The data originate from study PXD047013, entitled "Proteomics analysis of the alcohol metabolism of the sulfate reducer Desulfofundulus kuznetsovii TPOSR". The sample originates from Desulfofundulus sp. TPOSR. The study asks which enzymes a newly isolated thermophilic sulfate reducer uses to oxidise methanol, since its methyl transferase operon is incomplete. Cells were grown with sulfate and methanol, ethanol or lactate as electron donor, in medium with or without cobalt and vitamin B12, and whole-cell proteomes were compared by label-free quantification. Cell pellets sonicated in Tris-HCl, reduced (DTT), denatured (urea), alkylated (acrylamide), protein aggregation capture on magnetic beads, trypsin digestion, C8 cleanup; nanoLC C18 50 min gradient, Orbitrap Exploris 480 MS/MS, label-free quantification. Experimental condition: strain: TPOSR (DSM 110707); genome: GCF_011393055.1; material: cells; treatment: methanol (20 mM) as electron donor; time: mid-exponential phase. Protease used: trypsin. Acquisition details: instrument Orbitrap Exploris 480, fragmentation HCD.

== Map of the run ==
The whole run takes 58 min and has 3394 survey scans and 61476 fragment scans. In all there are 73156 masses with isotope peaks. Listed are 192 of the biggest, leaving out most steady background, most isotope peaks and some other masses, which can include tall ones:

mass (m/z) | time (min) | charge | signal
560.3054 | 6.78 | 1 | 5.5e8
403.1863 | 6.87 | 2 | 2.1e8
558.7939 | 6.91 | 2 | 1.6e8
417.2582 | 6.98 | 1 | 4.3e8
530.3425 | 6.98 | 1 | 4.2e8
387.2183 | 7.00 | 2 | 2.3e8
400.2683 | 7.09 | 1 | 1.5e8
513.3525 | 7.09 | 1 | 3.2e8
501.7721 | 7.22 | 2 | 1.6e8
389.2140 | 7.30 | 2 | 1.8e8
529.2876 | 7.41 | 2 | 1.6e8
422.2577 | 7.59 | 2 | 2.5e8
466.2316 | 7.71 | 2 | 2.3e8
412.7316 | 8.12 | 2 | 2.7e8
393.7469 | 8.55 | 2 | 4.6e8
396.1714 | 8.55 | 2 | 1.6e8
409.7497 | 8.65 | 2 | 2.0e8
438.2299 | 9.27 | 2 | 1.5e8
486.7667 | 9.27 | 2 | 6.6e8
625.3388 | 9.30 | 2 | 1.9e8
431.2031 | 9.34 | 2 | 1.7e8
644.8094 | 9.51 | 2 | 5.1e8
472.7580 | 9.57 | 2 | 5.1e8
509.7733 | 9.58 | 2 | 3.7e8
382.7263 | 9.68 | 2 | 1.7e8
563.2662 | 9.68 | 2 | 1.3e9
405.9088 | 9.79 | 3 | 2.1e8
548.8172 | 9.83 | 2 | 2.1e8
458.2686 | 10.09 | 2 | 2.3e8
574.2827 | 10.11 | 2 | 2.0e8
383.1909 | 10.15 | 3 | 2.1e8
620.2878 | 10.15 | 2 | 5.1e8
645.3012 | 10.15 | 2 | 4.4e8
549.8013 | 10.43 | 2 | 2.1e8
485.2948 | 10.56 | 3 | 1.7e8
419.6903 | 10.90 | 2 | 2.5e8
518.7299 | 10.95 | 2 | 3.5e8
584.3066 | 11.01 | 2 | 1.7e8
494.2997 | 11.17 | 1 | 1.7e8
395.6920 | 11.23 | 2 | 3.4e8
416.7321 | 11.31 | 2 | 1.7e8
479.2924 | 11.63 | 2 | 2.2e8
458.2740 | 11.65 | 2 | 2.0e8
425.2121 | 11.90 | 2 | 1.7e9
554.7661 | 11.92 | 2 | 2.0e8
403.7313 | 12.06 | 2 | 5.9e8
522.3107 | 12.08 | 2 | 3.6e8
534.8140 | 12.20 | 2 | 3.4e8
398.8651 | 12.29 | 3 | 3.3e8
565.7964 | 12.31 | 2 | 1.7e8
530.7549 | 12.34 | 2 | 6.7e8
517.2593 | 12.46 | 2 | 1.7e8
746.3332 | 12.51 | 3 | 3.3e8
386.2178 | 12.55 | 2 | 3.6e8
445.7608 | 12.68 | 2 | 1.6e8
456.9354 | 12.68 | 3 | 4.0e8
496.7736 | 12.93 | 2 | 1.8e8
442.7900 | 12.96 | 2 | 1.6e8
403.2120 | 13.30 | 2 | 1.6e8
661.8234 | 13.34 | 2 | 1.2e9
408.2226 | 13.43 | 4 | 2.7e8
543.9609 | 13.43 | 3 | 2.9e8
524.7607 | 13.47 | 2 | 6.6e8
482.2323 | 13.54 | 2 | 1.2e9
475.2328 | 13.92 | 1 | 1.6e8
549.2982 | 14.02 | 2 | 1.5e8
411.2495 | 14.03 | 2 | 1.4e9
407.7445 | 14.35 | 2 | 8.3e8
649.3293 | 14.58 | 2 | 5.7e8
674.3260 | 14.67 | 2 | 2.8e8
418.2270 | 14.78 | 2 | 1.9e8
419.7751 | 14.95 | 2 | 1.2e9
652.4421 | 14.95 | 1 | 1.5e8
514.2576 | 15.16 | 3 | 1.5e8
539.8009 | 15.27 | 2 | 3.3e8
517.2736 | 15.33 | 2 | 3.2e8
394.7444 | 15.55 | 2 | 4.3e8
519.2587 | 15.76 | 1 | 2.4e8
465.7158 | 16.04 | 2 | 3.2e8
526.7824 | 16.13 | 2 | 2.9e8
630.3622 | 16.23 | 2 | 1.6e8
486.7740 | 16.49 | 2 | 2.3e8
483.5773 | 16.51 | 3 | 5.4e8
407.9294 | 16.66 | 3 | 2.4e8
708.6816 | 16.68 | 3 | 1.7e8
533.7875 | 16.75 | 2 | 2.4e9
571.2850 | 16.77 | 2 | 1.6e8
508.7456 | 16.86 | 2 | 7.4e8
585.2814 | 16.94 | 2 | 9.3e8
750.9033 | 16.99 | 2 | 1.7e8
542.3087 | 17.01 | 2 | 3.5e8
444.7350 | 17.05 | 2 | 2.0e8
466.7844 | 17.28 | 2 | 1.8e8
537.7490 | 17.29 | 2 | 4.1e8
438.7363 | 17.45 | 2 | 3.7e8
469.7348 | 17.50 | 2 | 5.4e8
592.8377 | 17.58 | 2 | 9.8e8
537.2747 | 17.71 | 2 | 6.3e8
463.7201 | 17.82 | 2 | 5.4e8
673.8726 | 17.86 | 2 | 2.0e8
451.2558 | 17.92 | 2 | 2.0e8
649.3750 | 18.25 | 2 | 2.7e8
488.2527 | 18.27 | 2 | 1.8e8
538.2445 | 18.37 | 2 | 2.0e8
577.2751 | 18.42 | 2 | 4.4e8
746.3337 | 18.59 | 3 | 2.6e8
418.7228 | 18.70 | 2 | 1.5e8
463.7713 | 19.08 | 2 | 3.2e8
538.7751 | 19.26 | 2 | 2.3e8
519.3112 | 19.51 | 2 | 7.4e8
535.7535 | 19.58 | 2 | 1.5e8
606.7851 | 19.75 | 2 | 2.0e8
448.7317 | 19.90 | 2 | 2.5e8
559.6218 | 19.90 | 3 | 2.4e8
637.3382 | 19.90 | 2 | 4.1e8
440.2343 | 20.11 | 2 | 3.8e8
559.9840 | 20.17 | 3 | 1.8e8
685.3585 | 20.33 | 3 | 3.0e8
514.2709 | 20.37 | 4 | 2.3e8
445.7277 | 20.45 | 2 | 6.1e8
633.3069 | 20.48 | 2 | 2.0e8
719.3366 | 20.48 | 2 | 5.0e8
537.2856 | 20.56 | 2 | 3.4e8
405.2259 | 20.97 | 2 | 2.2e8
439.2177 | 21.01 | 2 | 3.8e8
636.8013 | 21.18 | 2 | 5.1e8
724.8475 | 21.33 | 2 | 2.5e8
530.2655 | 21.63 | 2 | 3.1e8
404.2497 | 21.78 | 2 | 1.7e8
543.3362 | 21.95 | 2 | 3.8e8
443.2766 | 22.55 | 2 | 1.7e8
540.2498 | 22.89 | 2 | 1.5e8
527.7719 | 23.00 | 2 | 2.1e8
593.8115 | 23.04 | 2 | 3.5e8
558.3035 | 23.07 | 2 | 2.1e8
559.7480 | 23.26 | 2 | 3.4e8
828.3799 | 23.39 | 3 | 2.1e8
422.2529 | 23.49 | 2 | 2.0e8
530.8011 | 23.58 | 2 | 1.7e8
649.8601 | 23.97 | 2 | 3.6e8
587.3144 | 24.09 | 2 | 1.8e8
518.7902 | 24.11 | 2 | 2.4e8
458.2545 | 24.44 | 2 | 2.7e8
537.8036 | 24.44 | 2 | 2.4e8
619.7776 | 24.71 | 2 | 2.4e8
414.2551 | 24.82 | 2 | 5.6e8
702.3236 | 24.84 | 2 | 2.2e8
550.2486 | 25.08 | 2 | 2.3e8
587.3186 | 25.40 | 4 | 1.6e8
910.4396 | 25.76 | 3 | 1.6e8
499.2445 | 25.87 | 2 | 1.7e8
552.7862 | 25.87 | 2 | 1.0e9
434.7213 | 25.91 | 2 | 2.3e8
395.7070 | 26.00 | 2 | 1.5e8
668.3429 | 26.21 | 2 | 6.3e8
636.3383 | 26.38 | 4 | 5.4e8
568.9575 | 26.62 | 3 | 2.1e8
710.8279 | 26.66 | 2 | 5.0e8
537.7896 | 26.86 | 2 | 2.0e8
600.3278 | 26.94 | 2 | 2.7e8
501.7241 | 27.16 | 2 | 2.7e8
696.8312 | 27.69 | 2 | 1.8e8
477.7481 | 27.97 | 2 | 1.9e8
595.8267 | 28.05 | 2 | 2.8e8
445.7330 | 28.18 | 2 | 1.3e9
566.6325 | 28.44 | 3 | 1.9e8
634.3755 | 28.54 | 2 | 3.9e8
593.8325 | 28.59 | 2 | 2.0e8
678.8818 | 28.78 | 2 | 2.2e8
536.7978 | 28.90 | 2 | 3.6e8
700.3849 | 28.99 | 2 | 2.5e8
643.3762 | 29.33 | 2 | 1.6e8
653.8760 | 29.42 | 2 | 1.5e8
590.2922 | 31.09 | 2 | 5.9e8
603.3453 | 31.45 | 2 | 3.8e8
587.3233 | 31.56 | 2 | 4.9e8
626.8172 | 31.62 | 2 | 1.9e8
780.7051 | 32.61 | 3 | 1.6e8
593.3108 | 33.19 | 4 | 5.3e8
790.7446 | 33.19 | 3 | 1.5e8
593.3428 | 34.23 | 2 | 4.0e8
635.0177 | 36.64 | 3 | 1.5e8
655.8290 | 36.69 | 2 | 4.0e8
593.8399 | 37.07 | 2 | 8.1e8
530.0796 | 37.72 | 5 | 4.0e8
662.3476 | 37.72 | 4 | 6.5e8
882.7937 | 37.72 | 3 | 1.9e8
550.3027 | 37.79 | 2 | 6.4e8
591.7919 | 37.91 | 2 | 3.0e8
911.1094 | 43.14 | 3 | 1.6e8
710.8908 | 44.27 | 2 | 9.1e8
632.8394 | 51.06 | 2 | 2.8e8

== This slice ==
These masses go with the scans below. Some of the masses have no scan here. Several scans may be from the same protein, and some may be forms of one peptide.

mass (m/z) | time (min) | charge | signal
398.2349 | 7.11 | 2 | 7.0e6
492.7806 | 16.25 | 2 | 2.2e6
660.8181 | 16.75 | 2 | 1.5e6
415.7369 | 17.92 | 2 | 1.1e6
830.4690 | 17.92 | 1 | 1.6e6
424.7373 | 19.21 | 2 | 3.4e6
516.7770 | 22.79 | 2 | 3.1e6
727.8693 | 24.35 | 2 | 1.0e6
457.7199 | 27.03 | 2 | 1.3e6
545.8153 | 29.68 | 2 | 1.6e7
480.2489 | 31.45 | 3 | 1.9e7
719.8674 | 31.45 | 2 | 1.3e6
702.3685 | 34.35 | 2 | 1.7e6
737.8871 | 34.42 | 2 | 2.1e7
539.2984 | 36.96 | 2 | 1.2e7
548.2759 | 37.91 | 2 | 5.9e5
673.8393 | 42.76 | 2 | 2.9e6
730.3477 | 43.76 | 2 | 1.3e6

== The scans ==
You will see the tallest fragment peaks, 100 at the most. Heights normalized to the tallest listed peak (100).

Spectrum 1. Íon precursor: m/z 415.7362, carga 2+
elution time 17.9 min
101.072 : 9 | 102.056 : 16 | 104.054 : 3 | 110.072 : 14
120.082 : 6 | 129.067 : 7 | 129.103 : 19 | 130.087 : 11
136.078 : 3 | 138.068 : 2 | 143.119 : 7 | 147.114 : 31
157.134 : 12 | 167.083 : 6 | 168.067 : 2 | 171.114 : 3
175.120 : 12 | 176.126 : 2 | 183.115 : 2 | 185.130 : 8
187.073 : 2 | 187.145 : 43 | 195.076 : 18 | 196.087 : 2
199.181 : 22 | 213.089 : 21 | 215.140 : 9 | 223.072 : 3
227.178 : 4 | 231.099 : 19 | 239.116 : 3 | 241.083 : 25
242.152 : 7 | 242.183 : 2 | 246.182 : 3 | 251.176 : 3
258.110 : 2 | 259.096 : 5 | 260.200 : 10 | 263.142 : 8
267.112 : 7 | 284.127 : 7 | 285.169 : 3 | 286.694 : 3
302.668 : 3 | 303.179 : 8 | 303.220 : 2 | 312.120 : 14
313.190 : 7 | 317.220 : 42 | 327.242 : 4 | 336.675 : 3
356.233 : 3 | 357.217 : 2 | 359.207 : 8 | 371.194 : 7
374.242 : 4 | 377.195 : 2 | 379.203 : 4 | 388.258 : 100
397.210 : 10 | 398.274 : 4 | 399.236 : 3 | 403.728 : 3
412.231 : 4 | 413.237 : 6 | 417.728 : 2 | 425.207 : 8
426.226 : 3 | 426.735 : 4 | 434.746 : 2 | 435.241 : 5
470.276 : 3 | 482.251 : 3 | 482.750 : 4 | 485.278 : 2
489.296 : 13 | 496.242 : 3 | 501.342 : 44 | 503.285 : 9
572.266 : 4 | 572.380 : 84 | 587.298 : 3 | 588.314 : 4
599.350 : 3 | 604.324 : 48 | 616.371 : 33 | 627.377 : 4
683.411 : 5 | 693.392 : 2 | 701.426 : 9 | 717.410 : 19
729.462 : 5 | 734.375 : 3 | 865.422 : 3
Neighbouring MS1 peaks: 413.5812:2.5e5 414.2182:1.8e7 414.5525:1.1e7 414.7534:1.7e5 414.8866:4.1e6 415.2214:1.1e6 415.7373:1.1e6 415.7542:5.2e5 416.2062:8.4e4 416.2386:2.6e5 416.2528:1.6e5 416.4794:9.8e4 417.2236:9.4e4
Putative IDs:
  EEALAGLK: very strong
Annotation: {"101.07": "internal AG-CO", "102.06": "a1", "129.07": "internal AG", "129.10": "y1-H2O", "130.09": "y1-NH3", "143.12": "internal GL-CO", "147.11": "y1", "157.13": "internal AL-CO", "171.11": "internal GL", "185.13": "internal AL", "231.10": "a2", "241.08": "b2-H2O", "242.15": "internal LAG", "251.18": "y5++", "259.10": "b2", "260.20": "y2", "286.69": "y6++", "312.12": "b3-H2O", "313.19": "internal ALAG", "317.22": "y3", "388.26": "y4", "425.21": "b4-H2O", "496.24": "b5-H2O", "501.34": "y5", "572.38": "y6", "683.41": "y7-H2O", "701.43": "y7"}

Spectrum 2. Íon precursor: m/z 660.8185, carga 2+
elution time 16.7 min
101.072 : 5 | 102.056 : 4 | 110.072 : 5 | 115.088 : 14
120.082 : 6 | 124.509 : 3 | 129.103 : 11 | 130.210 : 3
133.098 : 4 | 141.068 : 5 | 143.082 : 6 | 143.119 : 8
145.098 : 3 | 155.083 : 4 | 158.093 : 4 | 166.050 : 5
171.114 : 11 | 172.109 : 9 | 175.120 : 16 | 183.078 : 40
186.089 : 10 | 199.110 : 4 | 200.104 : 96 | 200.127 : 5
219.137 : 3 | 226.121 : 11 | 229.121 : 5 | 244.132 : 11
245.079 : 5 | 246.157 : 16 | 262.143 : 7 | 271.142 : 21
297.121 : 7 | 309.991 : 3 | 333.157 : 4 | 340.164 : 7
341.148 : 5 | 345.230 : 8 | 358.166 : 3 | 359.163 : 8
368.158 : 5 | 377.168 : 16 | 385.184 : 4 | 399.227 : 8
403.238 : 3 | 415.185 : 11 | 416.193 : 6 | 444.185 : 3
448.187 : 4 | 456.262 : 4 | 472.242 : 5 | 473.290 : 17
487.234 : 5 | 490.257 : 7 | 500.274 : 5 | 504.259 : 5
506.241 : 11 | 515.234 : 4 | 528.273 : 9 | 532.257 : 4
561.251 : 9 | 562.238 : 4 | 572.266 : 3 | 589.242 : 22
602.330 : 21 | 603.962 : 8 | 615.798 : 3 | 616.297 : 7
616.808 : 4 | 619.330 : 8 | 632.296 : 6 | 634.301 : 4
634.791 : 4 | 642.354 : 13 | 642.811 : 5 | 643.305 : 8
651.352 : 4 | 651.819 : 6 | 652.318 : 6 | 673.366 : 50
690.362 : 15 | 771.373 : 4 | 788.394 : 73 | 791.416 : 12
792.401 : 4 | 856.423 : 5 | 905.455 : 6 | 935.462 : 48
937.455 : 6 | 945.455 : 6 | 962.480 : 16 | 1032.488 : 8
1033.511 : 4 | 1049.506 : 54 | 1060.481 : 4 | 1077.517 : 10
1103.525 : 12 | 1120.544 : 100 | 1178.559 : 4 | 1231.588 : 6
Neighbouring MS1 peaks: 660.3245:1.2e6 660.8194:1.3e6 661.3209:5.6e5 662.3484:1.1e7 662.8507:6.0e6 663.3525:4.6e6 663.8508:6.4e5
Putative IDs:
  AATDGNTAIEMAR: very strong
Annotation: {"102.06": "Imm-E", "115.09": "a2", "143.08": "b2", "158.09": "y1-NH3", "175.12": "y1", "226.12": "b3-H2O", "244.13": "b3", "246.16": "y2", "341.15": "b4-H2O", "359.16": "b4", "506.24": "y4", "616.30": "y12-H2O++", "619.33": "y5", "651.82": "p-H2O++", "652.32": "p-NH3++", "690.36": "y6", "791.42": "y7", "905.46": "y8", "945.46": "y9-NH3", "962.48": "y9", "1060.48": "y10-NH3", "1077.52": "y10", "1178.56": "y11", "1231.59": "y12-H2O"}

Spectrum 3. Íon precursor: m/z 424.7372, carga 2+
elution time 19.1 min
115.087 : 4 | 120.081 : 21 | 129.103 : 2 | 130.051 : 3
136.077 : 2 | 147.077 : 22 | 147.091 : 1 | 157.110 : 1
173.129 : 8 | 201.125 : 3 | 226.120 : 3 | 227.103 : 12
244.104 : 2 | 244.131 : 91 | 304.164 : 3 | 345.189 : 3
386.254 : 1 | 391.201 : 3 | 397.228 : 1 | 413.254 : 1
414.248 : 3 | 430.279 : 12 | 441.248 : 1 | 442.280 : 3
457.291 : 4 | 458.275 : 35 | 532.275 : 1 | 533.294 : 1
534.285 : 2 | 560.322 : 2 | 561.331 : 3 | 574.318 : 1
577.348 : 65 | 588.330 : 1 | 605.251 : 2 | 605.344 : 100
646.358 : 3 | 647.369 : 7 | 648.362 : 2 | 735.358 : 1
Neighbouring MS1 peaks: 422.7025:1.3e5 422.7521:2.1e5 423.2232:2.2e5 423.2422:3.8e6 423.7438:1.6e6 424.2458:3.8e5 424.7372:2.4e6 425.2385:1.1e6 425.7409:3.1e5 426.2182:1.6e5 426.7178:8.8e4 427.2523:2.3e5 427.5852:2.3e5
Putative IDs:
  RSTIFPQ: moderate
  RTSIFPQ: very weak
The peaks leave doubt about the order of one residue pair.
Annotation for the leading candidate: {"120.08": "Imm-F", "130.05": "y1-NH3", "147.08": "y1", "226.12": "y2-H2O", "227.10": "y2-NH3", "244.13": "y2", "345.19": "b3", "391.20": "y3", "430.28": "a4", "441.25": "b4-NH3", "458.28": "b4", "577.35": "a5", "605.34": "b5"}

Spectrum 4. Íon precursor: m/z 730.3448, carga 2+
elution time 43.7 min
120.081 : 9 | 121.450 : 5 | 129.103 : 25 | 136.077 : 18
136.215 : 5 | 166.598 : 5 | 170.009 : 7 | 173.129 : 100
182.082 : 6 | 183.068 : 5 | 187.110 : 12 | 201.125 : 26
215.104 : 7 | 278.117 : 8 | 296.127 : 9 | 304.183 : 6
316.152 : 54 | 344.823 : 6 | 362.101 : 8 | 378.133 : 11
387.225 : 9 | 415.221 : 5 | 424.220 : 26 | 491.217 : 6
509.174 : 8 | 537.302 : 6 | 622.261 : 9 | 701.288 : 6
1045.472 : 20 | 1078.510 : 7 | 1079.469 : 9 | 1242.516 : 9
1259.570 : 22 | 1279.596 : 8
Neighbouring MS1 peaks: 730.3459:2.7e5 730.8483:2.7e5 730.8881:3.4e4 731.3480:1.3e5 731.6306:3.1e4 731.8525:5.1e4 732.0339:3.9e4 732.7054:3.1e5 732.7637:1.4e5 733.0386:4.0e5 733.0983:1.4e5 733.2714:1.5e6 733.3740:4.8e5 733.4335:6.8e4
Putative IDs:
  SIDVMDDFLKNY: very strong
Annotation: {"120.08": "Imm-F", "136.08": "Imm-Y", "173.13": "a2", "182.08": "y1", "187.11": "internal DV-CO", "201.13": "b2", "215.10": "internal DV", "278.12": "y2-H2O", "296.13": "y2", "316.15": "b3", "362.10": "internal MDD", "378.13": "internal DDF", "387.23": "a4", "415.22": "b4", "424.22": "y3", "491.22": "internal DDFL", "509.17": "internal MDDF", "537.30": "y4", "1045.47": "y8", "1259.57": "y10"}

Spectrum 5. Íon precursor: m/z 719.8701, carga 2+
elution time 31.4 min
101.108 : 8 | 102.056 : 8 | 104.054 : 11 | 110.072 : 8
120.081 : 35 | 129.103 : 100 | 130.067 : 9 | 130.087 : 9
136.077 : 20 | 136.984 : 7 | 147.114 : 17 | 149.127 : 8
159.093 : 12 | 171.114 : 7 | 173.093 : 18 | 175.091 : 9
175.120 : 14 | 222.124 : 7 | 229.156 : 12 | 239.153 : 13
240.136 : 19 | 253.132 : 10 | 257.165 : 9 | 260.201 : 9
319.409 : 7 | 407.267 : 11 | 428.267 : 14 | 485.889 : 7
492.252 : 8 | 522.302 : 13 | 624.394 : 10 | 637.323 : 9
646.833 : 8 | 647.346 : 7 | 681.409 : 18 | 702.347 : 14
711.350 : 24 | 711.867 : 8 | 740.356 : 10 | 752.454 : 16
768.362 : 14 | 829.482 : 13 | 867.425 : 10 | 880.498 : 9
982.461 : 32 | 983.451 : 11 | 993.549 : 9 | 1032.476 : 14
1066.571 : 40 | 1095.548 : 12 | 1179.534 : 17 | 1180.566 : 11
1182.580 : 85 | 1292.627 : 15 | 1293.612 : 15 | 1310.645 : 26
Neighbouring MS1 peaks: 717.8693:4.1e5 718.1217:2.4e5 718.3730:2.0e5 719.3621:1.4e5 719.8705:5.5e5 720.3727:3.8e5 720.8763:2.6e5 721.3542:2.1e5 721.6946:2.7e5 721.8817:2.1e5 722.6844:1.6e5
Putative IDs:
  KQSIDVMDDFLK: very strong
Annotation: {"101.11": "a1", "104.05": "Imm-M", "120.08": "Imm-F", "129.10": "y1-H2O", "130.09": "y1-NH3", "147.11": "y1", "239.15": "b2-H2O", "240.14": "b2-NH3", "257.17": "b2", "260.20": "y2", "407.27": "y3", "522.30": "y4", "637.32": "y5", "711.35": "p-NH3++", "768.36": "y6", "867.43": "y7", "982.46": "y8", "1032.48": "b9", "1095.55": "y9", "1179.53": "b10", "1182.58": "y10", "1292.63": "b11", "1293.61": "y11-NH3", "1310.65": "y11"}

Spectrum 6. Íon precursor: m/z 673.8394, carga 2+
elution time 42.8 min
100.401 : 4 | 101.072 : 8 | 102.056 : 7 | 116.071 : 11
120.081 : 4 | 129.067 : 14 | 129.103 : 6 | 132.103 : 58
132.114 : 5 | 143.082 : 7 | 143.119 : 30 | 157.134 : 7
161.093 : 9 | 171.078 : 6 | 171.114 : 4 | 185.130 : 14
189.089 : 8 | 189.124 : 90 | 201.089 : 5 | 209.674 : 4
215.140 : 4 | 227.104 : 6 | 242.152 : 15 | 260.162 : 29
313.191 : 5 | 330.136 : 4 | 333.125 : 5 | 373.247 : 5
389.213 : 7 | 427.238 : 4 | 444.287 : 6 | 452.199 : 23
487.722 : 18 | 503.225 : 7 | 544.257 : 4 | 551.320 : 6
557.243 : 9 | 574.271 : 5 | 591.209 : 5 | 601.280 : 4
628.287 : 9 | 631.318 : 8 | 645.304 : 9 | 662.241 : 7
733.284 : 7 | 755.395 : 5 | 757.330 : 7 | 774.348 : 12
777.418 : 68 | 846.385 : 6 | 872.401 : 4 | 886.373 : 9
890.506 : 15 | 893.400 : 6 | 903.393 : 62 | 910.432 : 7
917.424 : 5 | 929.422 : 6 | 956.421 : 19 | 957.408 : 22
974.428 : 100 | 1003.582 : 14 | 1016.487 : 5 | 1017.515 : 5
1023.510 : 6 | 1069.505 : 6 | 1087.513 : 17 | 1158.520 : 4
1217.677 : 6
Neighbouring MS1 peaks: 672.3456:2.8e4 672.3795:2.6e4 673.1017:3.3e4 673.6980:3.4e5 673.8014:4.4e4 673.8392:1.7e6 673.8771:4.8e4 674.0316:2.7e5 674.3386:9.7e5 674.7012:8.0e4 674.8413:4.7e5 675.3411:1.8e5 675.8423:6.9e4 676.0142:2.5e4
Putative IDs:
  AGLANM[Oxidation]AEEALAGL: very strong
Annotation: {"101.07": "a2", "102.06": "Imm-E", "129.07": "b2", "132.10": "y1", "157.13": "internal LA-CO", "171.11": "y2-H2O", "185.13": "internal LA", "189.12": "y2", "201.09": "internal AE", "242.15": "b3", "260.16": "y3", "313.19": "b4", "333.13": "internal ANM[Oxidation]", "373.25": "y4", "427.24": "b5", "444.29": "y5", "557.24": "b6-NH3", "574.27": "b6", "628.29": "b7-NH3", "645.30": "b7", "755.40": "y8-H2O", "757.33": "b8-NH3", "774.35": "b8", "886.37": "b9-NH3", "903.39": "b9", "910.43": "b10-CH4SO", "956.42": "b10-H2O", "957.41": "b10-NH3", "974.43": "b10", "1016.49": "y10-H2O", "1023.51": "b11-CH4SO", "1069.51": "b11-H2O", "1087.51": "b11"}

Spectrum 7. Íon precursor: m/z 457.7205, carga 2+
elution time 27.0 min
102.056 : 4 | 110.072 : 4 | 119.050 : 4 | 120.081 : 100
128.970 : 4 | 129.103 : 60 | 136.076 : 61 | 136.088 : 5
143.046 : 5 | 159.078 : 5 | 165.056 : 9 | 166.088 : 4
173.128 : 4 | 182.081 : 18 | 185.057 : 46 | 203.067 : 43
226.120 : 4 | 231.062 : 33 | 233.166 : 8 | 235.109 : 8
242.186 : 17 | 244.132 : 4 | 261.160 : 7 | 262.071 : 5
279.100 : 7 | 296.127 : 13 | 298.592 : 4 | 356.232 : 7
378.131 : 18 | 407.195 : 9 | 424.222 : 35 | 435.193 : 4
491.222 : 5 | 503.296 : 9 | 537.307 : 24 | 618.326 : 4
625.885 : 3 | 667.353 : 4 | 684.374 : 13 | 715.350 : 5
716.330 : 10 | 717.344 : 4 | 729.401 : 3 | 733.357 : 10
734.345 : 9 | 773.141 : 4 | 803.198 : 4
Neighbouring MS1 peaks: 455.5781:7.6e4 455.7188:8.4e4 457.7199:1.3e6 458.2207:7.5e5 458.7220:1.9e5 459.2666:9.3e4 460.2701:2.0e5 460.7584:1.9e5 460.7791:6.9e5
Relative to scan 4, this peptide measures about 545.25 Da lighter. Shared peaks include that scan's y1, y2, y3 and y4.
Putative IDs:
  DDFLKNY: very strong
Annotation: {"120.08": "Imm-F", "136.08": "Imm-Y", "182.08": "y1", "203.07": "a2", "231.06": "b2", "233.17": "internal FL-CO", "242.19": "internal LK", "261.16": "internal FL", "279.10": "y2-NH3", "296.13": "y2", "356.23": "internal LKN", "378.13": "b3", "407.20": "y3-NH3", "424.22": "y3", "491.22": "b4", "537.31": "y4", "667.35": "y5-NH3", "684.37": "y5", "715.35": "b6-H2O", "716.33": "b6-NH3", "733.36": "b6"}

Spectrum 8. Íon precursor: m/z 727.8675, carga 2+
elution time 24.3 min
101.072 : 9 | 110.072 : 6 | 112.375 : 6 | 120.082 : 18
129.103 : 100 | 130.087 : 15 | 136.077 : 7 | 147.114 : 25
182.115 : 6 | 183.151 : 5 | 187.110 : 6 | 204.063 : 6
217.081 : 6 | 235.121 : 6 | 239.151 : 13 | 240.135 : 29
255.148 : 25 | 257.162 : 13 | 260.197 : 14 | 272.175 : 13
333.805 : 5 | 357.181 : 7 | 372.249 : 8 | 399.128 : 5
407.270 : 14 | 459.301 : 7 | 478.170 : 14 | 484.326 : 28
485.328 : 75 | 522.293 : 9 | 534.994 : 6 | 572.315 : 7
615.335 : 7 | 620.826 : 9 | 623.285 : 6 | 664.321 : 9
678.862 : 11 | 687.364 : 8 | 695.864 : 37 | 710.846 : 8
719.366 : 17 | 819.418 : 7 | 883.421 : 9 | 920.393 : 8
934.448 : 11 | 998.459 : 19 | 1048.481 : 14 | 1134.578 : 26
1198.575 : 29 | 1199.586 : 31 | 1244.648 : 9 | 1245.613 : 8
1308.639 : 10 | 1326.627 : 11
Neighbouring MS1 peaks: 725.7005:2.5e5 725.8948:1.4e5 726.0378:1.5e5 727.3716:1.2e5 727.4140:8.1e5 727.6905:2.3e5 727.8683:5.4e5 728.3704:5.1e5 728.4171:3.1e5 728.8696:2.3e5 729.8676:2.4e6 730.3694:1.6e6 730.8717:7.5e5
Against scan 5, this peptide measures about 15.99 Da heavier. Shared peaks include scan 5's b2, y1, y2, y3 and y4. Shifted by that mass: scan 5's b9 to 1048.48, b11 to 1308.64, y7 to 883.42, y8 to 998.46, y10 to 1198.58.
Putative IDs:
  KQSIDVM[Oxidation]DDFLK: very strong
Annotation: {"101.07": "Imm-Q", "120.08": "Imm-F", "129.10": "y1-H2O", "130.09": "y1-NH3", "147.11": "y1", "239.15": "b2-H2O", "240.14": "b2-NH3", "257.16": "b2", "260.20": "y2", "407.27": "y3", "522.29": "y4", "572.32": "b5", "719.37": "p-NH3++", "883.42": "y7", "998.46": "y8", "1048.48": "b9", "1134.58": "y10-CH4SO", "1198.58": "y10", "1199.59": "y10 M+1", "1308.64": "b11", "1326.63": "y11"}

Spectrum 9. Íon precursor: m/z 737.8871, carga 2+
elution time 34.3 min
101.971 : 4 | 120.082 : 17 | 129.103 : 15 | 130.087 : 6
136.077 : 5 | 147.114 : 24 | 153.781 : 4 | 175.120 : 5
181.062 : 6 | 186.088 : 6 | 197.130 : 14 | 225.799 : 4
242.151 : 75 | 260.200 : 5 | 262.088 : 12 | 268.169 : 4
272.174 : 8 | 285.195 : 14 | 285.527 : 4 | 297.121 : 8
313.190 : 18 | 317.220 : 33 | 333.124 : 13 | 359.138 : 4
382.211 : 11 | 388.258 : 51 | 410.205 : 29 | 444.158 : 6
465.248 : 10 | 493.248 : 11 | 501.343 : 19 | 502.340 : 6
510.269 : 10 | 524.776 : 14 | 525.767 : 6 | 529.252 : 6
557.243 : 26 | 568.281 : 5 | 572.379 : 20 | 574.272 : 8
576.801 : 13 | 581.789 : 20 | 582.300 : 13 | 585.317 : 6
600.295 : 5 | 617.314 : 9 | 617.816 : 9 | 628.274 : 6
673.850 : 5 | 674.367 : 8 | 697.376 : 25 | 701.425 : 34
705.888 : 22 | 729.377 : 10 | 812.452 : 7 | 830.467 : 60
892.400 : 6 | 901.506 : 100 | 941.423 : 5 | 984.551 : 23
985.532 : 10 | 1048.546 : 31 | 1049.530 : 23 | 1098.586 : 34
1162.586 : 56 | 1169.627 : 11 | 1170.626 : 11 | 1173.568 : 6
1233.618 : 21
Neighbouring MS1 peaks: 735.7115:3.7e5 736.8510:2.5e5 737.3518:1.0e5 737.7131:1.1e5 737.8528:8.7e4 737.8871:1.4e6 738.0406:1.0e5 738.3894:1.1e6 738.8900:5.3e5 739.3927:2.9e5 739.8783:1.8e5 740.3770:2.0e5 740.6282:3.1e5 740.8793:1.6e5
Compared with scan 6, this peptide measures about 128.10 Da heavier. Recurring here: scan 6's b3, b4 and b6. Moved by the same mass: scan 6's y1 to 260.20 (y2 here), y2 to 317.22 (y3 here), y3 to 388.26 (y4 here), y4 to 501.34 (y5 here), y5 to 572.38 (y6 here).
Putative IDs:
  AGLANM[Oxidation]AEEALAGLK: very strong
Annotation: {"129.10": "y1-H2O", "130.09": "y1-NH3", "147.11": "y1", "186.09": "internal AN", "242.15": "b3", "260.20": "y2", "262.09": "internal NM[Oxidation]", "285.20": "a4", "313.19": "b4", "317.22": "y3", "333.12": "internal ANM[Oxidation]", "388.26": "y4", "410.21": "b5-NH3", "501.34": "y5", "510.27": "b6-CH4SO", "524.78": "y10++", "557.24": "b6-NH3", "572.38": "y6", "574.27": "b6", "581.79": "y11++", "585.32": "y12-CH4SO++", "617.31": "y12++", "617.82": "y12++ M+1", "628.27": "b7-NH3", "673.85": "y13++", "701.43": "y7", "705.89": "p-CH4SO++", "729.38": "p-NH3++", "812.45": "y8-H2O", "830.47": "y8", "901.51": "y9", "1048.55": "y10", "1098.59": "y11-CH4SO", "1162.59": "y11", "1169.63": "y12-CH4SO", "1170.63": "y12-CH4SO M+1", "1233.62": "y12"}

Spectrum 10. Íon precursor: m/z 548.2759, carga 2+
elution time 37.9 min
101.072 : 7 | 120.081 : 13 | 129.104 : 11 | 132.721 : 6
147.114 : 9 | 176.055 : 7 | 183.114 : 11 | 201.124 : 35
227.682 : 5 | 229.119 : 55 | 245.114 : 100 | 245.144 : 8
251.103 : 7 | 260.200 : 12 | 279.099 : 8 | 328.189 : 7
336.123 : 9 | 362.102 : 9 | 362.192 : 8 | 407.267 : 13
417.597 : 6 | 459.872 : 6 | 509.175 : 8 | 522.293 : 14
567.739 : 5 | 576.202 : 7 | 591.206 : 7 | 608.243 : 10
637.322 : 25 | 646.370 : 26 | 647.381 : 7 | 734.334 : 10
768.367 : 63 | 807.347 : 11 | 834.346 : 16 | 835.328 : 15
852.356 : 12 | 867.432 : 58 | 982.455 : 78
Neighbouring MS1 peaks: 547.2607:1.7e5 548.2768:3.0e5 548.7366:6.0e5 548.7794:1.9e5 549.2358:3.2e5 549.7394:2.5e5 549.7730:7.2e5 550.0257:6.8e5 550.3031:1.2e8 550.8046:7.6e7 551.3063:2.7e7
Relative to scan 5, the neutral mass is about 343.19 Da lighter. Shared peaks include scan 5's y1, y2, y3, y4, y5, y6, y7 and y8.
Putative IDs:
  IDVMDDFLK: very strong
Annotation: {"120.08": "Imm-F", "129.10": "y1-H2O", "147.11": "y1", "201.12": "a2", "229.12": "b2", "260.20": "y2", "328.19": "b3", "362.10": "internal MDD", "407.27": "y3", "509.18": "internal MDDF", "522.29": "y4", "637.32": "y5", "768.37": "y6", "867.43": "y7", "982.46": "y8"}

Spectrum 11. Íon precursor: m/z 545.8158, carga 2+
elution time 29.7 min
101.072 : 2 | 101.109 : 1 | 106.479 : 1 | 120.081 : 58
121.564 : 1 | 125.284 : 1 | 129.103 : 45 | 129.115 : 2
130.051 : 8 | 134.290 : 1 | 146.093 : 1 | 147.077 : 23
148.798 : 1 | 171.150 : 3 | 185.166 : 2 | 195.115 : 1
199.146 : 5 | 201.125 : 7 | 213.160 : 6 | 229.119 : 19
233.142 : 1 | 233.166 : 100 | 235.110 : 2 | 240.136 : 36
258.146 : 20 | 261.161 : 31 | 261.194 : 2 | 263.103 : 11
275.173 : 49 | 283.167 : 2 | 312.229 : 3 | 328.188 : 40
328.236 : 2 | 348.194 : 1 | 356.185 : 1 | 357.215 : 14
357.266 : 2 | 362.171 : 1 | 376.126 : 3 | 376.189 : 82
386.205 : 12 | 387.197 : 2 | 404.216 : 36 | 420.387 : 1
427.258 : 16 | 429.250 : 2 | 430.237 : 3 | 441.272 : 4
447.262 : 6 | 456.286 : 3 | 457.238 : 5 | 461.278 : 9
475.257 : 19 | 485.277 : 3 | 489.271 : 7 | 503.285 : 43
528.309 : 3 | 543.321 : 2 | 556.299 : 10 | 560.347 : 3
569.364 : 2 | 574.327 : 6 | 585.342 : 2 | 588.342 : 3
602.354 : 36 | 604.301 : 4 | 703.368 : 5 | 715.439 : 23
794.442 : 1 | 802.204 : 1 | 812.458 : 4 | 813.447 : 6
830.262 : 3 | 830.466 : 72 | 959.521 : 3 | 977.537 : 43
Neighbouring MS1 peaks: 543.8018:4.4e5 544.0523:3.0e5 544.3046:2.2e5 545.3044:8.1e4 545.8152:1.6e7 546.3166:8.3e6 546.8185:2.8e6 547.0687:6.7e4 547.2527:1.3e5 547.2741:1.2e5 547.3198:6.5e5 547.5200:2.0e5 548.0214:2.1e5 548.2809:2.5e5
Putative IDs:
  IFDLVVEKQ: very strong
Annotation: {"101.07": "Imm-Q", "101.11": "Imm-K", "120.08": "Imm-F", "130.05": "y1-NH3", "147.08": "y1", "171.15": "internal VV-CO", "185.17": "internal LV-CO", "199.15": "internal VV", "201.13": "internal DL-CO", "213.16": "internal LV", "229.12": "internal DL", "233.17": "a2", "235.11": "internal FD-CO", "258.15": "y2-NH3", "261.16": "b2", "263.10": "internal FD", "275.17": "y2", "312.23": "internal LVV", "328.19": "internal DLV", "348.19": "a3", "357.22": "internal VEK", "376.19": "b3", "386.21": "y3-H2O", "404.22": "y3", "427.26": "internal DLVV", "441.27": "internal LVVE", "456.29": "internal VVEK", "461.28": "a4", "475.26": "internal FDLV", "485.28": "y4-H2O", "489.27": "b4", "503.29": "y4", "560.35": "a5", "588.34": "b5", "602.35": "y5", "715.44": "y6", "812.46": "y7-H2O", "813.45": "y7-NH3", "830.47": "y7", "959.52": "y8-H2O", "977.54": "y8"}

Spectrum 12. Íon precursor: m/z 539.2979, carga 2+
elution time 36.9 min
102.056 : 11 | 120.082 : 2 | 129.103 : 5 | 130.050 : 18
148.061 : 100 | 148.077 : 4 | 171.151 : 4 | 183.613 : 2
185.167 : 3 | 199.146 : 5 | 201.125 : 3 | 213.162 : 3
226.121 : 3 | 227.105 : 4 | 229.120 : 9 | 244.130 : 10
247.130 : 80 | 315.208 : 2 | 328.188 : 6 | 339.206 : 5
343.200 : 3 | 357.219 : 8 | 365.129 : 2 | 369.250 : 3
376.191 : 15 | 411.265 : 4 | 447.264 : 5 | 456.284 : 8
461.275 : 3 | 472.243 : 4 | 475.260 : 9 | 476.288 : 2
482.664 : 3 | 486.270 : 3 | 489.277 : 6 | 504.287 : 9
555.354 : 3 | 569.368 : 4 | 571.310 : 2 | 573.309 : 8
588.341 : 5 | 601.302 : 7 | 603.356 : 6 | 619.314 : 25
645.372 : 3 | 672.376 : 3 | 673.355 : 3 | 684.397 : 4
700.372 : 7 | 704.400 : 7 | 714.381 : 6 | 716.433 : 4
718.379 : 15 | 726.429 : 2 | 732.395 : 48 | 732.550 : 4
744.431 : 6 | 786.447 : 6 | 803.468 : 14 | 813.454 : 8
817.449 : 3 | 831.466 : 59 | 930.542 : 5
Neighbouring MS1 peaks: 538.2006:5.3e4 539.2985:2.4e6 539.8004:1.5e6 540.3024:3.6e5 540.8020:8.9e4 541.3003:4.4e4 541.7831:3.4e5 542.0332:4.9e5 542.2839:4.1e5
Putative IDs:
  DKIFDLVVE: very strong
Annotation: {"102.06": "Imm-E", "120.08": "Imm-F", "130.05": "y1-H2O", "148.06": "y1", "171.15": "internal VV-CO", "185.17": "internal LV-CO", "199.15": "internal VV", "213.16": "internal LV", "226.12": "b2-H2O", "227.11": "b2-NH3", "229.12": "y2-H2O", "244.13": "b2", "247.13": "y2", "328.19": "y3-H2O", "339.21": "b3-H2O", "357.22": "b3", "376.19": "internal IFD", "475.26": "internal FDLV", "476.29": "a4", "486.27": "b4-H2O", "489.28": "internal IFDL", "504.29": "b4", "601.30": "b5-H2O", "619.31": "b5", "704.40": "a6", "714.38": "b6-H2O", "732.40": "b6", "803.47": "a7", "813.45": "b7-H2O", "831.47": "b7", "930.54": "b8"}

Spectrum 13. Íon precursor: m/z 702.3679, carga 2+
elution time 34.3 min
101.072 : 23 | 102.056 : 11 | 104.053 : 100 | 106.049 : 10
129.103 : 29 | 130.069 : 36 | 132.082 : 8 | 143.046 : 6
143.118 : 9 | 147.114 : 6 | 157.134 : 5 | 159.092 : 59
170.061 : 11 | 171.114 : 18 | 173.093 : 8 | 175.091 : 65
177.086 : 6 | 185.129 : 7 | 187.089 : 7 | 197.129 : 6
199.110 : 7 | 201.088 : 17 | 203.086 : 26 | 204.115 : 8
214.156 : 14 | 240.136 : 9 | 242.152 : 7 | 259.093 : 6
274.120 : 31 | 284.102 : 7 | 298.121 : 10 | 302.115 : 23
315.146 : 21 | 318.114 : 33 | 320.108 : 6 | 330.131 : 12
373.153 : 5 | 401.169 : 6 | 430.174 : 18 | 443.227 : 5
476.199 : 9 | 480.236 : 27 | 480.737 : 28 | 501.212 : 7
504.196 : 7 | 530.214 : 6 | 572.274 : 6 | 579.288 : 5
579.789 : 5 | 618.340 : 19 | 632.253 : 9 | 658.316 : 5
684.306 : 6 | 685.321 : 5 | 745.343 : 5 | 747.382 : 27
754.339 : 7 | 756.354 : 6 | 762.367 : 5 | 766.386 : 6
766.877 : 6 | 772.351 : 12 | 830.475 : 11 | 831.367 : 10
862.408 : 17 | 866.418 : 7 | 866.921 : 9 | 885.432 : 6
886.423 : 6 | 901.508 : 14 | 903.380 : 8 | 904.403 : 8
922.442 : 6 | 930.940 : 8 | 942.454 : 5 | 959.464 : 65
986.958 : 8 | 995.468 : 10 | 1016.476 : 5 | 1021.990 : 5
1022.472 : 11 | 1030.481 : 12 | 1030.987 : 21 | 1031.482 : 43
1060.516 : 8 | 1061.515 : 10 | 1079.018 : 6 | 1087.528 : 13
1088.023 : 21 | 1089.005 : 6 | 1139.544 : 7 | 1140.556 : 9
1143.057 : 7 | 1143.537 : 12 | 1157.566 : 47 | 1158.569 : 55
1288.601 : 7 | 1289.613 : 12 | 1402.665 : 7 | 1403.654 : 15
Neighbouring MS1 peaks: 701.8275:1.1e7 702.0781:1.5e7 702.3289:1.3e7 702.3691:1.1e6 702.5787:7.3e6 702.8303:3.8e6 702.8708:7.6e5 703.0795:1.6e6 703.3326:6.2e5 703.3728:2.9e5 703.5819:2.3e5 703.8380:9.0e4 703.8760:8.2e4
Relative to scan 9, this peptide measures about 71.04 Da lighter. The peaks in common include that scan's y1, y8 and y9. Shifted by that mass: that scan's b3 to 171.11 (b2 here), b4 to 242.15 (b3 here).
Putative IDs:
  GLANM[Oxidation]AEEALAGLK: moderate
Annotation: {"102.06": "Imm-E", "104.05": "Imm-M", "129.10": "y1-H2O", "143.12": "a2", "147.11": "y1", "171.11": "b2", "214.16": "a3", "242.15": "b3", "830.48": "y8", "901.51": "y9", "903.38": "b9", "1016.48": "b10", "1087.53": "b11"}

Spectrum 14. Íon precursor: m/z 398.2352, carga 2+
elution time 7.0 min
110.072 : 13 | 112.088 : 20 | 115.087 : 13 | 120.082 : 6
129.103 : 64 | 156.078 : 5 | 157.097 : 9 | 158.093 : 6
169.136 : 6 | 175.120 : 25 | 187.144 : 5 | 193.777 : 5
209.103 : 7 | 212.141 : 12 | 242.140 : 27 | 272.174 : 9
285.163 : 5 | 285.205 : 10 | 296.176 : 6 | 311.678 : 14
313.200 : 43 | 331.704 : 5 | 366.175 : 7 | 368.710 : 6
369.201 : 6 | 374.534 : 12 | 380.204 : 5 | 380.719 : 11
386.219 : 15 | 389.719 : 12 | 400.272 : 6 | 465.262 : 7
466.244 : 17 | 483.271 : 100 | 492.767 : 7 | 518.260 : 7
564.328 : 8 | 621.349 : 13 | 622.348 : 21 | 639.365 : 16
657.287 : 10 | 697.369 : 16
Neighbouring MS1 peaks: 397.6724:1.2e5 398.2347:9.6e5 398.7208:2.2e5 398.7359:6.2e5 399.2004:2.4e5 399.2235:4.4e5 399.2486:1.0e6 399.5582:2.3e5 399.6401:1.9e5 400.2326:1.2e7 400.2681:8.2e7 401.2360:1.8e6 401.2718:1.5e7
Putative IDs:
  GVRPPGGR: very strong
Annotation: {"112.09": "Imm-R-NH3", "129.10": "a2", "157.10": "b2", "158.09": "y1-NH3", "175.12": "y1", "242.14": "y5++", "285.21": "a3", "296.18": "b3-NH3", "311.68": "y6-NH3++", "313.20": "b3", "386.22": "y4", "389.72": "p-NH3++", "466.24": "y5-NH3", "483.27": "y5", "564.33": "b6", "621.35": "b7", "622.35": "y6-NH3", "639.37": "y6"}

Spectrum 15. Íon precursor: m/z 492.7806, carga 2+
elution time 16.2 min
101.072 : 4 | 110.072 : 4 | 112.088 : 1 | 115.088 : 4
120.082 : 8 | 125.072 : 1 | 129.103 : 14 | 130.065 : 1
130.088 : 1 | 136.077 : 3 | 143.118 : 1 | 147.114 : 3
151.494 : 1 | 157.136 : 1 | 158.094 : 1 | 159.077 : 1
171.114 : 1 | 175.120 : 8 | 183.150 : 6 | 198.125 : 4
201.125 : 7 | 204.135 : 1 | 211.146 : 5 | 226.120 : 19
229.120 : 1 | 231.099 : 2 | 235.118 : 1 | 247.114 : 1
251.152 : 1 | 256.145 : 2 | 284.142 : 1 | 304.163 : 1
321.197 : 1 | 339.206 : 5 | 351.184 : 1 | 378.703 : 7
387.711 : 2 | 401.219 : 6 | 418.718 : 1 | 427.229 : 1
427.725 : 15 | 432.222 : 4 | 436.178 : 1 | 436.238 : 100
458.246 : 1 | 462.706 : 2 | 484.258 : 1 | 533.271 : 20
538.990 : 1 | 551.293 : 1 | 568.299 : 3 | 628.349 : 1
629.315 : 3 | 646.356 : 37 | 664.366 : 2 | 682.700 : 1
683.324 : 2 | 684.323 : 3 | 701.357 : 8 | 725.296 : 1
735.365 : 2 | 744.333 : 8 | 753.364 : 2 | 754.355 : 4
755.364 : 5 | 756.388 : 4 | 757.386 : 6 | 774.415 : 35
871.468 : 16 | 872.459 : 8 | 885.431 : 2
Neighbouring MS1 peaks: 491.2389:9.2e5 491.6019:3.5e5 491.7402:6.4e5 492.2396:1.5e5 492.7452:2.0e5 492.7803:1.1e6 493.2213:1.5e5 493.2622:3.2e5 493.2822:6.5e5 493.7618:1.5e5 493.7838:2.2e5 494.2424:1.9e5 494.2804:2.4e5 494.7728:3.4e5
Putative IDs:
  IPQLTQER: very strong
Annotation: {"101.07": "Imm-Q", "112.09": "Imm-R-NH3", "158.09": "y1-NH3", "175.12": "y1", "183.15": "a2", "198.13": "internal PQ-CO", "211.15": "b2", "226.12": "internal PQ", "304.16": "y2", "321.20": "b3-H2O", "339.21": "b3", "378.70": "y6-H2O++", "387.71": "y6++", "427.23": "y7-H2O++", "427.73": "y7-NH3++", "432.22": "y3", "436.24": "y7++", "533.27": "y4", "628.35": "y5-H2O", "646.36": "y5", "664.37": "b6-NH3", "757.39": "y6-NH3", "774.42": "y6", "871.47": "y7"}

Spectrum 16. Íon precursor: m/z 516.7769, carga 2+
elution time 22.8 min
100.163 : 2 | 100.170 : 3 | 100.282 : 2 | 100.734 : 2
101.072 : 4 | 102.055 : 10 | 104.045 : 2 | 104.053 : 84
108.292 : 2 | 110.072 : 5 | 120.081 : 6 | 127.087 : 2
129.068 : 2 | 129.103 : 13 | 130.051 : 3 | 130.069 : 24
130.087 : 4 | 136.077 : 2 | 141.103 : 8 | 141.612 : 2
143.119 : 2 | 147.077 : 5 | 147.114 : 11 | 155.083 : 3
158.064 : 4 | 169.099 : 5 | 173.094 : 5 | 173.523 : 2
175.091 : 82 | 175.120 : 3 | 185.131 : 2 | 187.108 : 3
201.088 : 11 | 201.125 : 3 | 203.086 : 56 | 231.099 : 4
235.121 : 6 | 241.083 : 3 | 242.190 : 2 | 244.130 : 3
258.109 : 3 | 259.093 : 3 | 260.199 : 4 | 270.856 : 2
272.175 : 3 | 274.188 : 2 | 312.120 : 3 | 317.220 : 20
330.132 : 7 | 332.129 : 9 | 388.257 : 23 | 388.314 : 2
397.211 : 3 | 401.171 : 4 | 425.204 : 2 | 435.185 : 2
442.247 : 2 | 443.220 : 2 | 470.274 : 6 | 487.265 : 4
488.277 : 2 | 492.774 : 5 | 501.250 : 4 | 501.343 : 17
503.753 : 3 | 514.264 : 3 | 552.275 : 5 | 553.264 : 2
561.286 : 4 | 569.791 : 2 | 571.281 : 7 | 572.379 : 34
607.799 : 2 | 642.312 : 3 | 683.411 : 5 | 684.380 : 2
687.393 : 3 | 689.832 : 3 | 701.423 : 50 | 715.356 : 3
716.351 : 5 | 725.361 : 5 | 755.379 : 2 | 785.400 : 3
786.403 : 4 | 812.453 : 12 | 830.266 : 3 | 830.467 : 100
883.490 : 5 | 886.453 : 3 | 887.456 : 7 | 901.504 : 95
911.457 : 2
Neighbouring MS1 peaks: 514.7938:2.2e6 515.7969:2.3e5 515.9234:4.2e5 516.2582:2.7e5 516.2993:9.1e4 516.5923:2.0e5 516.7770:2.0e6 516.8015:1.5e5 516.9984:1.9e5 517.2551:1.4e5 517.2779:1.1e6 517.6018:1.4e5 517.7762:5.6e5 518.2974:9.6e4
Against scan 1, the neutral mass is about 202.08 Da heavier. Recurring here: scan 1's y1, y2, y3, y4, y5, y6 and y7.
Putative IDs:
  MAEEALAGLK: very strong
Annotation: {"101.07": "internal AG-CO", "102.06": "Imm-E", "104.05": "Imm-M", "129.07": "internal AG", "129.10": "y1-H2O", "130.09": "y1-NH3", "147.11": "y1", "173.09": "internal AE-CO", "175.09": "a2", "185.13": "internal AL", "201.09": "internal AE", "203.09": "b2", "231.10": "internal EE-CO", "241.08": "internal EE-H2O", "242.19": "y2-H2O", "259.09": "internal EE", "260.20": "y2", "312.12": "internal AEE-H2O", "317.22": "y3", "330.13": "internal AEE", "332.13": "b3", "388.26": "y4", "401.17": "internal AEEA", "442.25": "y9-H2O++", "501.34": "y5", "572.38": "y6", "683.41": "y7-H2O", "701.42": "y7", "812.45": "y8-H2O", "830.47": "y8", "883.49": "y9-H2O", "901.50": "y9"}

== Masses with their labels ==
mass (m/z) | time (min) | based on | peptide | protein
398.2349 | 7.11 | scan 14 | GVRPPGGR | Stage 0 sporulation protein A homolog (A0A1M6CG43)
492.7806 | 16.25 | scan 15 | IPQLTQER | frr
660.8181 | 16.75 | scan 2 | AATDGNTAIEMAR | Stage 0 sporulation protein A homolog (A0A1M6CG43)
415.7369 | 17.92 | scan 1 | EEALAGLK | Uncharacterized protein (A0A1M6L4V5)
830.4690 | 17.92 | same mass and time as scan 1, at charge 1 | EEALAGLK | Uncharacterized protein (A0A1M6L4V5)
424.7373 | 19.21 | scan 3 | RSTIFPQ (uncertain) | rpsS, if the peptide is right
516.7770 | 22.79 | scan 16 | MAEEALAGLK | Uncharacterized protein (A0A1M6L4V5)
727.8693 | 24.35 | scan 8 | KQSIDVM[Oxidation]DDFLK | Uncharacterized protein (A0A1M6L4V5)
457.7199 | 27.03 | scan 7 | DDFLKNY | Uncharacterized protein (A0A1M6L4V5)
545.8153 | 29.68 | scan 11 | IFDLVVEKQ | Uncharacterized protein (A0A1M6L4V5)
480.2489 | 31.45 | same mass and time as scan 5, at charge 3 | KQSIDVMDDFLK | Uncharacterized protein (A0A1M6L4V5)
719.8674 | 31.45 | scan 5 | KQSIDVMDDFLK | Uncharacterized protein (A0A1M6L4V5)
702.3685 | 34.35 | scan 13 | GLANM[Oxidation]AEEALAGLK (uncertain) | Uncharacterized protein (A0A1M6L4V5), if the peptide is right
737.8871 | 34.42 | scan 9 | AGLANM[Oxidation]AEEALAGLK | Uncharacterized protein (A0A1M6L4V5)
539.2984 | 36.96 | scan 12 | DKIFDLVVE | Uncharacterized protein (A0A1M6L4V5)
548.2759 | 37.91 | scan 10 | IDVMDDFLK | Uncharacterized protein (A0A1M6L4V5)
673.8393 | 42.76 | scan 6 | AGLANM[Oxidation]AEEALAGL | Uncharacterized protein (A0A1M6L4V5)
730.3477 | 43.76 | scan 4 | SIDVMDDFLKNY | Uncharacterized protein (A0A1M6L4V5)

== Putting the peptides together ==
- Scans 1, 4, 5, 6, 7, 8, 9, 10, 11, 12 and 16: 10 peptides of Uncharacterized protein (SAMN02745219_03056, A0A1M6L4V5, Desulfofundulus thermosubterraneus). These scans cover residues 20-34 and 74-96 of its 96 residues. Scan 13 may belong here too.
- Scans 2 and 14: 2 peptides of Stage 0 sporulation protein A homolog (SAMN02745219_00660, A0A1M6CG43, Desulfofundulus thermosubterraneus). These scans cover residues 30-42 and 130-137 of its 236 residues.